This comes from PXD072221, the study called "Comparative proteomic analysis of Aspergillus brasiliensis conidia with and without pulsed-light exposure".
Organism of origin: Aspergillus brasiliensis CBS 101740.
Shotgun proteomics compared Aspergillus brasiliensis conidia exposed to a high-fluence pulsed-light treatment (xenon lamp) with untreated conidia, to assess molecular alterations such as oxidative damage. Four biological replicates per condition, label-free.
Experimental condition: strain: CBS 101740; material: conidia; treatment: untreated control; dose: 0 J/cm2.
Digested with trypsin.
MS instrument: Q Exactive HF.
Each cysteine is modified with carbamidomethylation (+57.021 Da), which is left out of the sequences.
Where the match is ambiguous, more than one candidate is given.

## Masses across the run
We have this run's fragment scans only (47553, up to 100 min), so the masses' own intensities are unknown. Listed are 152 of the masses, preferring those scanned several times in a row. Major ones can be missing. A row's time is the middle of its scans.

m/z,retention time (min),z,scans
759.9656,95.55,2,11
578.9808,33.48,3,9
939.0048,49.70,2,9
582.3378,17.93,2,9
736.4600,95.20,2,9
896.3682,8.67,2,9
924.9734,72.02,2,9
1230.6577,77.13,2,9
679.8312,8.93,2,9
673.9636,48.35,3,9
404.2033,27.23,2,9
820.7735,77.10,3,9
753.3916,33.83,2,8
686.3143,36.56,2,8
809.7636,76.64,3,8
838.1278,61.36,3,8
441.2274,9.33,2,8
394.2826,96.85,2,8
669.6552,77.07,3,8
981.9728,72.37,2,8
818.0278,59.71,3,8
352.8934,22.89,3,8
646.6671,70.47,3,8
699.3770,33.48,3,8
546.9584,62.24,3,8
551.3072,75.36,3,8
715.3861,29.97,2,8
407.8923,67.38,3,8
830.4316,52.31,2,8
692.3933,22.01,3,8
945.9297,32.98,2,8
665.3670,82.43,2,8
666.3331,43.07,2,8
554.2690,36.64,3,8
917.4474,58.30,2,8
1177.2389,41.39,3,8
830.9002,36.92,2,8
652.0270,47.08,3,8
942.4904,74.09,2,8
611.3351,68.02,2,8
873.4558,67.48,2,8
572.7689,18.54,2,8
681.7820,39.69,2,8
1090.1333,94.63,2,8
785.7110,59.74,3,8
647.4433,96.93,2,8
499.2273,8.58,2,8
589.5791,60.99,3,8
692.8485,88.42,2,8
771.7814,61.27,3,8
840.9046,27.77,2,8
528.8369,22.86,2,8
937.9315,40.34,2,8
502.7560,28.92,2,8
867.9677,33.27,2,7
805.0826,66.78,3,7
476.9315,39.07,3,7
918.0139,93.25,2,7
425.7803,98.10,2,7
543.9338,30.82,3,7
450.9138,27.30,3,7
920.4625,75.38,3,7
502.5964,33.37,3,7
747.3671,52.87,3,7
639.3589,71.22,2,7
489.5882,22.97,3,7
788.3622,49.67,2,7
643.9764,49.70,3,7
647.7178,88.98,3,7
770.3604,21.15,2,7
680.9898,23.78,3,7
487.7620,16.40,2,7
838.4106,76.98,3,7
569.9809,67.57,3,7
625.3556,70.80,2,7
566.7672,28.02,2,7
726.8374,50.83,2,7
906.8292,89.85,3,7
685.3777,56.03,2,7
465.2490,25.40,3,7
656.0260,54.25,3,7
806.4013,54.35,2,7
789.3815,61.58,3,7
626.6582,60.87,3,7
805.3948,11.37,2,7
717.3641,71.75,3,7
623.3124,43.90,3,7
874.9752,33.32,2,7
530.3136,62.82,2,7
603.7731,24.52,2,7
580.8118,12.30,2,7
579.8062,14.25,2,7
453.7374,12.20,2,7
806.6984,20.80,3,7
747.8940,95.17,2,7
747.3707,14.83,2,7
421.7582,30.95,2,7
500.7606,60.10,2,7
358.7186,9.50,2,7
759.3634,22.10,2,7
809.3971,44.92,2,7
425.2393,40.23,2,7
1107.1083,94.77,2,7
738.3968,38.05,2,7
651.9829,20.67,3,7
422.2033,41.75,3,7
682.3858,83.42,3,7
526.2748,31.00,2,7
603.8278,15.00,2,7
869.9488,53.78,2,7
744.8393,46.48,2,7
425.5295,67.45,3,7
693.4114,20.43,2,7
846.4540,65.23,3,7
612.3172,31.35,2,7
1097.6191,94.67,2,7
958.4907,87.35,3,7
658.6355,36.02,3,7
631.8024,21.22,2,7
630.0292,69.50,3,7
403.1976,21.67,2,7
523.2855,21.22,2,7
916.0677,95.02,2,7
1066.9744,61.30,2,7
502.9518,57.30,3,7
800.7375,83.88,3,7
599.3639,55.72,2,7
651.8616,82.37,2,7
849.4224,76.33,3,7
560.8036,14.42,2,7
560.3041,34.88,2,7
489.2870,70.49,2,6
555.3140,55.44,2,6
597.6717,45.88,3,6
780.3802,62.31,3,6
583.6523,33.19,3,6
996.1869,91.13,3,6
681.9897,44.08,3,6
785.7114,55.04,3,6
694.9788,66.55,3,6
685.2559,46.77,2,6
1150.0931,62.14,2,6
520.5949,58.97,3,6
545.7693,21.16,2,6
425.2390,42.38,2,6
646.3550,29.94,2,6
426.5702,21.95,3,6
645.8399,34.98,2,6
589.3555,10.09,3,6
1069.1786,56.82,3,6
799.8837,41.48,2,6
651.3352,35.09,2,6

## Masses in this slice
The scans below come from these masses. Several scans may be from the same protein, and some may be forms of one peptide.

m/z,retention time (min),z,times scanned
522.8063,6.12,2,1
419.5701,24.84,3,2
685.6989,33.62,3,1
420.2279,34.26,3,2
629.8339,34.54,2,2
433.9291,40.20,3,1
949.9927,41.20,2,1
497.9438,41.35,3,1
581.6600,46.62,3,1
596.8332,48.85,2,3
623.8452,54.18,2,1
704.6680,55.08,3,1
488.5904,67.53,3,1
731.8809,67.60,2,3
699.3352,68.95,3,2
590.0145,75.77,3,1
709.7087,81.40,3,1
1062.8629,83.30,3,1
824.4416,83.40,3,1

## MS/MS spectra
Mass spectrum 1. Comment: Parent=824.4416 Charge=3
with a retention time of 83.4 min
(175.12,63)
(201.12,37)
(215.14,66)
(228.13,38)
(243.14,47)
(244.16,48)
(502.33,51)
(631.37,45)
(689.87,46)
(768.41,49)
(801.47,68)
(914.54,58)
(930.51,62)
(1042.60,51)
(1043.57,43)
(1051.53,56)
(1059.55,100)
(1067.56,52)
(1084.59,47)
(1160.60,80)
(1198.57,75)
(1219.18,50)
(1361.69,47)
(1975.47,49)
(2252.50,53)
Candidate sequences:
1. ELTGLKEVDVNLTEEAVEELIK - 0.90
Protein: Lon protease homolog, mitochondrial (PIM1, A0A1L9UXC6)
Fragment annotation: 215.14 is a2 | 228.13 is internal NL | 243.14 is b2 | 502.33 is y4 | 631.37 is y5 | 801.47 is y7 | 930.51 is y8 | 1059.55 is y9 | 1067.56 is b10-NH3 | 1084.59 is b10 | 1160.60 is y10

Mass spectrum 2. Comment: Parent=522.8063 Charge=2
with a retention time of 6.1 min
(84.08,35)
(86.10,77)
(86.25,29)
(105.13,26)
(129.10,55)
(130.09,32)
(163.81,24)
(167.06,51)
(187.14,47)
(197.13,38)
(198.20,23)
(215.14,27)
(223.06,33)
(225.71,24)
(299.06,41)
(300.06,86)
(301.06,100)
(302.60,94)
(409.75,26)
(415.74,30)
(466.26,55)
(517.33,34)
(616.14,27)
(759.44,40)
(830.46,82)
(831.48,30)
Candidate sequences:
1. LTAGGQKEIK - 0.90
Protein: Peptidase M3A/M3B catalytic domain-containing protein (ASPBRDRAFT_54188, A0A1L9UL03)
Fragment annotation: 84.08 is K-NH3 immonium | 86.10 is L/I immonium | 129.10 is y1-H2O | 130.09 is y1-NH3 | 187.14 is a2 | 197.13 is b2-H2O | 215.14 is b2 | 415.74 is y8^2 | 466.26 is y9^2 | 517.33 is y4 | 759.44 is y7 | 830.46 is y8

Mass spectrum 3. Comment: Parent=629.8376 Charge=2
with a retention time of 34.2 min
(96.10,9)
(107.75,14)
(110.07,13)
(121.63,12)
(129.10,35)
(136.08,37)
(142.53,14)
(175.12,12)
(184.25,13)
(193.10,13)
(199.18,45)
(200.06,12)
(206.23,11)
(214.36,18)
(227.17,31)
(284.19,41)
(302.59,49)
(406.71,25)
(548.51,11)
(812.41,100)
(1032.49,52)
Candidate sequences:
1. LLGYPNHAAFR - 0.90
Protein: Peptidase M3A/M3B catalytic domain-containing protein (ASPBRDRAFT_54188, A0A1L9UL03)
Fragment annotation: 110.07 is H immonium | 136.08 is Y immonium | 175.12 is y1 | 199.18 is a2 | 227.17 is b2 | 284.19 is b3 | 406.71 is y7^2 | 812.41 is y7 | 1032.49 is y9

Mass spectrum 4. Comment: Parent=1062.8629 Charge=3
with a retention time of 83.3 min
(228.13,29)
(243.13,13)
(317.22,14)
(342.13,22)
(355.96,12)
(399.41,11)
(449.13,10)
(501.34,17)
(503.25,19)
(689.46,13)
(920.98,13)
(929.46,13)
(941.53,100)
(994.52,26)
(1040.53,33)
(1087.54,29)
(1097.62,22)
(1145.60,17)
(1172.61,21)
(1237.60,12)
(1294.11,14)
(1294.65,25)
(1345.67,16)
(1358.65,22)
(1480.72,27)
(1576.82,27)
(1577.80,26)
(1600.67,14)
Candidate sequences:
1. NLNEENEGLWFTREELDGVPEDVLAGLK - 0.90
Protein: Peptidase M3A/M3B catalytic domain-containing protein (ASPBRDRAFT_54188, A0A1L9UL03)
Fragment annotation: 228.13 is b2 | 243.13 is internal EL | 317.22 is y3 | 342.13 is internal PED | 501.34 is y5 | 920.98 is y17^2 | 941.53 is y9 | 994.52 is y18^2 | 1087.54 is y19^2 | 1097.62 is y11 | 1172.61 is y21^2

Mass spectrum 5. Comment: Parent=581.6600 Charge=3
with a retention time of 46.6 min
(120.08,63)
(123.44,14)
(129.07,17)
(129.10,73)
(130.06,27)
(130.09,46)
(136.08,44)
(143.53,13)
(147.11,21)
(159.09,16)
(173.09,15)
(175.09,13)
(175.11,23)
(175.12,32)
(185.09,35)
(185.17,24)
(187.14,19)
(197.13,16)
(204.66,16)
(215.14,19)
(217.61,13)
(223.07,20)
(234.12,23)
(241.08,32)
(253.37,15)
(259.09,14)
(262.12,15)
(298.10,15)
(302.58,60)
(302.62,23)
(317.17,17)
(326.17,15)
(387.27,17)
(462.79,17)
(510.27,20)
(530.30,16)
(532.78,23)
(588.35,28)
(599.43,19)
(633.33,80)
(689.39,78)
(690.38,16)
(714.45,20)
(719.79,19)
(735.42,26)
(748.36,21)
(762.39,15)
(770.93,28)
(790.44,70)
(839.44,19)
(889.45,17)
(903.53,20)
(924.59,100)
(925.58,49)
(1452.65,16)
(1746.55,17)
Candidate sequences:
1. TTAGSTDGKPIDLVIVR - 0.90
Protein: homoisocitrate dehydrogenase (ASPBRDRAFT_32760, A0A1L9UBG7)
Fragment annotation: 175.11 is a2 | 175.12 is y1 | 185.09 is b2-H2O | 326.17 is internal PID | 387.27 is y3 | 462.79 is y8^2 | 599.43 is y5 | 714.45 is y6 | 735.42 is y14^2 | 770.93 is y15^2 | 924.59 is y8

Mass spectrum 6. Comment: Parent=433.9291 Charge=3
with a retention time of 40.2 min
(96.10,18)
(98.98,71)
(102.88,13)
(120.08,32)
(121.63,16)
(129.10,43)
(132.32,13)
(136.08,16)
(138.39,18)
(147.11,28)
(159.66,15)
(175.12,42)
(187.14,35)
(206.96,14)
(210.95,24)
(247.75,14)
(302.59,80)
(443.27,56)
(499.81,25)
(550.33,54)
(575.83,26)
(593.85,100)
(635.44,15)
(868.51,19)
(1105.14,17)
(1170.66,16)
Candidate sequences:
1. ISTIAGEIALRR - 0.90
Protein: homoisocitrate dehydrogenase (ASPBRDRAFT_32760, A0A1L9UBG7)
Fragment annotation: 175.12 is y1 | 443.27 is y8^2 | 499.81 is y9^2 | 550.33 is y10^2 | 593.85 is y11^2 | 868.51 is y8-NH3

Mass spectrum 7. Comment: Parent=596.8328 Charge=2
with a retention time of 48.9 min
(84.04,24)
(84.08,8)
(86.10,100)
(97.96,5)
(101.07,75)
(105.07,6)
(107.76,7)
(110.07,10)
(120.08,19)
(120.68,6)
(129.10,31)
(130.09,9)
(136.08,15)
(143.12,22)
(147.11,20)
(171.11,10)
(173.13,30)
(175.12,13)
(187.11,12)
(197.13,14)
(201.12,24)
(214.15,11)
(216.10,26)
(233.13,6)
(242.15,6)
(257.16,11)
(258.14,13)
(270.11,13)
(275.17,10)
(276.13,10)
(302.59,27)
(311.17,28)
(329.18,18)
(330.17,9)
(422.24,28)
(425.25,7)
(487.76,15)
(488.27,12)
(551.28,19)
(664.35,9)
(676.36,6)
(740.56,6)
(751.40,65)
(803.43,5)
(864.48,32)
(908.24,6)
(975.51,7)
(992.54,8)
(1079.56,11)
Candidate sequences:
1. LSQISIEFQK - 0.99
Protein: Peptidase M3A/M3B catalytic domain-containing protein (ASPBRDRAFT_54188, A0A1L9UL03)
Fragment annotation: 84.04 is E-H2O immonium | 84.08 is K-NH3 immonium | 86.10 is L/I immonium | 101.07 is Q immonium | 120.08 is F immonium | 129.10 is y1-H2O | 130.09 is y1-NH3 | 147.11 is y1 | 173.13 is a2 | 201.12 is b2 | 214.15 is internal QI-CO | 216.10 is internal SQ | 242.15 is internal QI | 257.16 is y2-H2O | 258.14 is y2-NH3 | 275.17 is y2 | 276.13 is internal FQ | 311.17 is b3-H2O | 329.18 is b3 | 330.17 is internal SIE | 422.24 is y3 | 487.76 is y8-H2O^2 | 551.28 is y4 | 751.40 is y6 | 864.48 is y7 | 975.51 is y8-NH3 | 992.54 is y8 | 1079.56 is y9

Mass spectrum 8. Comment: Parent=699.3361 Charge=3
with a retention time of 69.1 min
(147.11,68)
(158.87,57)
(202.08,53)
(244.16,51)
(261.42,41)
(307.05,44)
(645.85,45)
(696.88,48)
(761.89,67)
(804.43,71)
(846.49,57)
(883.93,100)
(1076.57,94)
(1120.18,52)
Candidate sequences:
1. GGSQDEMTTLTEFLGREPK - 0.90
Protein: Peptidase M3A/M3B catalytic domain-containing protein (ASPBRDRAFT_54188, A0A1L9UL03)
Fragment annotation: 147.11 is y1 | 202.08 is b3 | 244.16 is y2 | 645.85 is y11^2 | 761.89 is y13^2 | 846.49 is y7 | 883.93 is y15^2 | 1076.57 is y9

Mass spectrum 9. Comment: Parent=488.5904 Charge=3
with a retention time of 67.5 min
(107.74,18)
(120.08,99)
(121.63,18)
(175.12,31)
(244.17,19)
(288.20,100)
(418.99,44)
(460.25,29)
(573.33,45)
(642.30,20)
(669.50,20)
Candidate sequences:
1. TPETVNTFLGDLR with an M+1 precursor - 0.90
Protein: Peptidase M3A/M3B catalytic domain-containing protein (ASPBRDRAFT_54188, A0A1L9UL03)
Fragment annotation: 120.08 is F immonium | 175.12 is y1 | 288.20 is y2 | 460.25 is y4 | 573.33 is y5 | 642.30 is b6

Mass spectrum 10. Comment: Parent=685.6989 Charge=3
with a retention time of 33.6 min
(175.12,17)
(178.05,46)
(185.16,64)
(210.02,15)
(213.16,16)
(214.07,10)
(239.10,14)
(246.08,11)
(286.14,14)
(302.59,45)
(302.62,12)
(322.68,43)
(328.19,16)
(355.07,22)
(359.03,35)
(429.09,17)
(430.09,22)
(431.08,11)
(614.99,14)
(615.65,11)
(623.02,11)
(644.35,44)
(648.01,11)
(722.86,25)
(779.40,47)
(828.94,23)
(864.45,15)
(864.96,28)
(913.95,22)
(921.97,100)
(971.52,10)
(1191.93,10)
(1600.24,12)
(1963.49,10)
Candidate sequences:
1. LVDAVLNKNESLDPESRR - 0.90
Protein: Peptidase M3A/M3B catalytic domain-containing protein (ASPBRDRAFT_54188, A0A1L9UL03)
Fragment annotation: 175.12 is y1 | 185.16 is a2 | 213.16 is b2 | 286.14 is internal VDA | 322.68 is y5^2 | 328.19 is b3 | 644.35 is y5 | 648.01 is y17^3 | 722.86 is y12^2 | 779.40 is y13^2 | 828.94 is y14^2 | 864.45 is y15^2 | 864.96 is y15^2 M+1 | 921.97 is y16^2 | 971.52 is y17^2

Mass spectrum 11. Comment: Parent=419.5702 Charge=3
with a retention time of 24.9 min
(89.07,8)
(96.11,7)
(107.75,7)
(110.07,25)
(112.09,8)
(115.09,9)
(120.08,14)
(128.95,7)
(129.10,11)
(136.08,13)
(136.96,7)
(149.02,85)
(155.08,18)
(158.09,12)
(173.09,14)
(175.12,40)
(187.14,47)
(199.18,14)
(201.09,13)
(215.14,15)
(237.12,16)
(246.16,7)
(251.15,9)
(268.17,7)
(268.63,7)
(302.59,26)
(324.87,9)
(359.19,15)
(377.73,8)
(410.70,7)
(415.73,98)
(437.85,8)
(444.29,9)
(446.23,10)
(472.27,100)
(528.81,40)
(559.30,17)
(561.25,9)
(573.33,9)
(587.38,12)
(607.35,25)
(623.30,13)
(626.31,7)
Candidate sequences:
1. EAIILRDEAAR - 0.99
Protein: Peptidase M3A/M3B catalytic domain-containing protein (ASPBRDRAFT_54188, A0A1L9UL03)
Fragment annotation: 112.09 is R-NH3 immonium | 158.09 is y1-NH3 | 173.09 is a2 | 175.12 is y1 | 201.09 is b2 | 246.16 is y2 | 359.19 is y6^2 | 415.73 is y7^2 | 446.23 is y4 | 472.27 is y8^2 | 528.81 is y9^2

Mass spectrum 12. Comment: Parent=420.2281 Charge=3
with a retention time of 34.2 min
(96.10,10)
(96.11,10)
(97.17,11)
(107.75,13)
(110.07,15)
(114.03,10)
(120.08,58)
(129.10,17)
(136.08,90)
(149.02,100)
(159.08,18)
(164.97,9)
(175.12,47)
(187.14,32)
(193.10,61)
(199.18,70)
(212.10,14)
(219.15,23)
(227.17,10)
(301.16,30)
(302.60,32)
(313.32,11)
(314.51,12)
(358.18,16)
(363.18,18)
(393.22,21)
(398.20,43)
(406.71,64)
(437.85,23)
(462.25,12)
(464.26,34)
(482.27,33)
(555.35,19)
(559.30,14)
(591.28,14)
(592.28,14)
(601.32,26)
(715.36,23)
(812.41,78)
Same neutral mass as scan 3, at another charge and at about the same time. The peaks in common include that scan's b2, y1, y7 and y7^2.
Candidate sequences:
1. LLGYPNHAAFR - 0.99
Protein: Peptidase M3A/M3B catalytic domain-containing protein (ASPBRDRAFT_54188, A0A1L9UL03)
Fragment annotation: 110.07 is H immonium | 120.08 is F immonium | 136.08 is Y immonium | 175.12 is y1 | 199.18 is a2 | 212.10 is internal PN | 227.17 is b2 | 301.16 is y5^2 | 358.18 is y6^2 | 393.22 is y3 | 398.20 is y7-NH3^2 | 406.71 is y7^2 | 464.26 is y4 | 601.32 is y5 | 715.36 is y6 | 812.41 is y7

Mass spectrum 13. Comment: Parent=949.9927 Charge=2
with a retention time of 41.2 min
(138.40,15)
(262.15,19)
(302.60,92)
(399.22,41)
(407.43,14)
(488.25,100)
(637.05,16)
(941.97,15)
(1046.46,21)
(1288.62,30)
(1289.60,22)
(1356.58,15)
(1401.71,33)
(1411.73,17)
Candidate sequences:
1. LVDAVLNKNESLDPESR - 0.90
Protein: Peptidase M3A/M3B catalytic domain-containing protein (ASPBRDRAFT_54188, A0A1L9UL03)
Fragment annotation: 262.15 is y2 | 399.22 is b4 | 488.25 is y4 | 1046.46 is y9 | 1288.62 is y11 | 1401.71 is y12 | 1411.73 is b13

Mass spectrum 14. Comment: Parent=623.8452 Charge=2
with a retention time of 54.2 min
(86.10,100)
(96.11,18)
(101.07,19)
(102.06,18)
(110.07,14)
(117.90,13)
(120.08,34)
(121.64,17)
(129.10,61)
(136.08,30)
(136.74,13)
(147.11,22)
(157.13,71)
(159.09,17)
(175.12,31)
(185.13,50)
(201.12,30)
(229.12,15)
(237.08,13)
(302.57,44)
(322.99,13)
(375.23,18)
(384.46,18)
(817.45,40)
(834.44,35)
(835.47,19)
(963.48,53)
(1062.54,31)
Candidate sequences:
1. AIVESQMLSLR - 0.99
Protein: Xylulose kinase (ASPBRDRAFT_206371, A0A1L9ULA2)
Fragment annotation: 86.10 is L/I immonium | 101.07 is Q immonium | 102.06 is E immonium | 157.13 is a2 | 175.12 is y1 | 185.13 is b2 | 201.12 is internal LS | 229.12 is internal VE | 375.23 is y3 | 834.44 is y7 | 963.48 is y8 | 1062.54 is y9

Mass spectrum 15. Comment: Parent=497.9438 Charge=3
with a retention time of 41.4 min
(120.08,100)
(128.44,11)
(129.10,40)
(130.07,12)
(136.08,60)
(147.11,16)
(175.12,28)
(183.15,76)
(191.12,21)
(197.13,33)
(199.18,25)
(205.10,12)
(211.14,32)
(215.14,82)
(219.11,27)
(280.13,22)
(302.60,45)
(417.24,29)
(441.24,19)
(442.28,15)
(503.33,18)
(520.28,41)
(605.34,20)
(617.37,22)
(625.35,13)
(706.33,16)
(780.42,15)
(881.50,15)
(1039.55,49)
Candidate sequences:
1. ELPISATYNSLRK - 0.99
Protein: Peptidase M3A/M3B catalytic domain-containing protein (ASPBRDRAFT_54188, A0A1L9UL03)
Fragment annotation: 129.10 is y1-H2O | 136.08 is Y immonium | 147.11 is y1 | 215.14 is a2 | 417.24 is y11^3 | 441.24 is y7^2 | 503.33 is y4 | 520.28 is y9^2 | 617.37 is y5 | 625.35 is y11^2 | 780.42 is y6 | 881.50 is y7 | 1039.55 is y9

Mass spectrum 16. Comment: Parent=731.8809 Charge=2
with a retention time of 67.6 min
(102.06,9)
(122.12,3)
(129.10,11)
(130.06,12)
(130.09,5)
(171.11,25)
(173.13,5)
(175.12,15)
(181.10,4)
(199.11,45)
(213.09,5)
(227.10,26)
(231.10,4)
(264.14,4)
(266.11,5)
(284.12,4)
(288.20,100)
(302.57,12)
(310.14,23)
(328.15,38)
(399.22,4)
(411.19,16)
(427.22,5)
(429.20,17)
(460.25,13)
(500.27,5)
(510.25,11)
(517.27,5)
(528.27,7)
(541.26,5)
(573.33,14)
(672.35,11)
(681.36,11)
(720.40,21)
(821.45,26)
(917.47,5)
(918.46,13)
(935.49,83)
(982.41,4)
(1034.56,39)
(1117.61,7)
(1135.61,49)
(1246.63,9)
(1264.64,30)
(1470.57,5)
Candidate sequences:
1. TPETVNTFLGDLR - 0.99
Protein: Peptidase M3A/M3B catalytic domain-containing protein (ASPBRDRAFT_54188, A0A1L9UL03)
Fragment annotation: 102.06 is E immonium | 171.11 is a2 | 175.12 is y1 | 181.10 is b2-H2O | 199.11 is b2 | 213.09 is internal ET-H2O | 227.10 is internal PE | 231.10 is internal ET | 288.20 is y2 | 310.14 is b3-H2O | 328.15 is b3 | 399.22 is internal LGDL | 411.19 is b4-H2O | 427.22 is internal PETV | 429.20 is b4 | 460.25 is y4 | 500.27 is a5 | 510.25 is b5-H2O | 528.27 is b5 | 541.26 is internal PETVN | 573.33 is y5 | 672.35 is y12-H2O^2 | 681.36 is y12^2 | 720.40 is y6 | 821.45 is y7 | 917.47 is y8-H2O | 918.46 is y8-NH3 | 935.49 is y8 | 1034.56 is y9 | 1117.61 is y10-H2O | 1135.61 is y10 | 1246.63 is y11-H2O | 1264.64 is y11

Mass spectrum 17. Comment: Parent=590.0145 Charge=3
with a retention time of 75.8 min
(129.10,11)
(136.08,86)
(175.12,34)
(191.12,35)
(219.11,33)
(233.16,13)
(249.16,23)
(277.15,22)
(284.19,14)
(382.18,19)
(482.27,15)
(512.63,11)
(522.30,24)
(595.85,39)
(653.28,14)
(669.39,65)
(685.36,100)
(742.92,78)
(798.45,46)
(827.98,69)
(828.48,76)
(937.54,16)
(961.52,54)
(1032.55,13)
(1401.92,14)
Candidate sequences:
1. LGLFFPRPEIVPNLR - 0.90
Protein: Xylulose kinase (ASPBRDRAFT_206371, A0A1L9ULA2)
Fragment annotation: 175.12 is y1 | 284.19 is b3 | 482.27 is y4-NH3 | 595.85 is y10^2 | 669.39 is y11^2 | 742.92 is y12^2 | 827.98 is y14^2 | 828.48 is y14^2 M+1 | 937.54 is y8
Likely co-fragmented peptide: FAYIYIFSR [z=2] - 219.11 is b2 | 382.18 is b3 | 522.30 is y4 | 685.36 is y5 | 798.45 is y6 | 961.52 is y7 | 1032.55 is y8

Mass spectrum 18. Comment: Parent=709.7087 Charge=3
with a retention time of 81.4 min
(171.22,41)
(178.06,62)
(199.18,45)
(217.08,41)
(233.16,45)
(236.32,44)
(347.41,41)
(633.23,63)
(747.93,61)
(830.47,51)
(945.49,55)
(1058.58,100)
Candidate sequences:
1. CQTENPLILIDEIDKIGR - 0.60
Protein: Lon protease homolog, mitochondrial (PIM1, A0A1L9UXC6), if the peptide is right
Fragment annotation: 633.23 is b5 | 747.93 is y13^2 | 830.47 is y7 | 945.49 is y8 | 1058.58 is y9

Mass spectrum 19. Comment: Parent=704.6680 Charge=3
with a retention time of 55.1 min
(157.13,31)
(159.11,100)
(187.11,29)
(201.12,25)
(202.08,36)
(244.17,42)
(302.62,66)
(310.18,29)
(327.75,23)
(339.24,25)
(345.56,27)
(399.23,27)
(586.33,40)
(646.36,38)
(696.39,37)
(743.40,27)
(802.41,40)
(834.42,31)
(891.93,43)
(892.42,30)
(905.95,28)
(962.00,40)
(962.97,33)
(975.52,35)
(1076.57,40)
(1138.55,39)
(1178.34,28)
Compared with scan 8, the neutral mass is about 16.00 Da heavier. The peaks in common include scan 8's b3, y2 and y9. Moved by the same mass, divided by the ion's charge: scan 8's y15^2 to 891.93.
Candidate sequences:
1. GGSQDEM[Oxidation]TTLTEFLGREPK - 0.99
Protein: Peptidase M3A/M3B catalytic domain-containing protein (ASPBRDRAFT_54188, A0A1L9UL03)
Fragment annotation: 187.11 is y3^2 | 202.08 is b3 | 244.17 is y2 | 586.33 is y5 | 834.42 is y14^2 | 891.93 is y15^2 | 975.52 is y8 | 1076.57 is y9

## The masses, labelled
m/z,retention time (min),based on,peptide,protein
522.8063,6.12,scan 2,LTAGGQKEIK,Peptidase M3A/M3B catalytic domain-containing protein (A0A1L9UL03)
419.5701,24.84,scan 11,EAIILRDEAAR,Peptidase M3A/M3B catalytic domain-containing protein (A0A1L9UL03)
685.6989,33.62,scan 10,LVDAVLNKNESLDPESRR,Peptidase M3A/M3B catalytic domain-containing protein (A0A1L9UL03)
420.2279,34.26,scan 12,LLGYPNHAAFR,Peptidase M3A/M3B catalytic domain-containing protein (A0A1L9UL03)
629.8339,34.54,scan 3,LLGYPNHAAFR,Peptidase M3A/M3B catalytic domain-containing protein (A0A1L9UL03)
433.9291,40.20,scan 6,ISTIAGEIALRR,homoisocitrate dehydrogenase (A0A1L9UBG7)
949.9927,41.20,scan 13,LVDAVLNKNESLDPESR,Peptidase M3A/M3B catalytic domain-containing protein (A0A1L9UL03)
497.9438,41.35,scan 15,ELPISATYNSLRK,Peptidase M3A/M3B catalytic domain-containing protein (A0A1L9UL03)
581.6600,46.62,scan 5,TTAGSTDGKPIDLVIVR,homoisocitrate dehydrogenase (A0A1L9UBG7)
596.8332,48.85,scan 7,LSQISIEFQK,Peptidase M3A/M3B catalytic domain-containing protein (A0A1L9UL03)
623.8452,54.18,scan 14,AIVESQMLSLR,Xylulose kinase (A0A1L9ULA2)
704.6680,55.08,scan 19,GGSQDEM[Oxidation]TTLTEFLGREPK,Peptidase M3A/M3B catalytic domain-containing protein (A0A1L9UL03)
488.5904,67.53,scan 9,TPETVNTFLGDLR with an M+1 precursor,Peptidase M3A/M3B catalytic domain-containing protein (A0A1L9UL03)
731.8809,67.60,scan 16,TPETVNTFLGDLR,Peptidase M3A/M3B catalytic domain-containing protein (A0A1L9UL03)
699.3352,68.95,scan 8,GGSQDEMTTLTEFLGREPK,Peptidase M3A/M3B catalytic domain-containing protein (A0A1L9UL03)
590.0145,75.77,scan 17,LGLFFPRPEIVPNLR,Xylulose kinase (A0A1L9ULA2)
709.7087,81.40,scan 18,CQTENPLILIDEIDKIGR (uncertain),"PIM1, if the peptide is right"
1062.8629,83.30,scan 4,NLNEENEGLWFTREELDGVPEDVLAGLK,Peptidase M3A/M3B catalytic domain-containing protein (A0A1L9UL03)
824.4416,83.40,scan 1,ELTGLKEVDVNLTEEAVEELIK,PIM1

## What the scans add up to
- Scans 2, 3, 4, 7, 8, 9, 10, 11, 12, 13, 15, 16 and 19: 10 peptides of Peptidase M3A/M3B catalytic domain-containing protein (ASPBRDRAFT_54188, A0A1L9UL03). These scans cover residues 112-129, 161-198, 250-271, 279-291, 294-303, 601-613 and 687-705 of its 716 residues.
- Scans 5 and 6: 2 peptides of homoisocitrate dehydrogenase (ASPBRDRAFT_32760, A0A1L9UBG7). These scans cover residues 112-128 and 164-175 of its 361 residues.
- Scans 14 and 17: 2 peptides of Xylulose kinase (ASPBRDRAFT_206371, A0A1L9ULA2). These scans cover residues 388-402 and 433-443 of its 570 residues.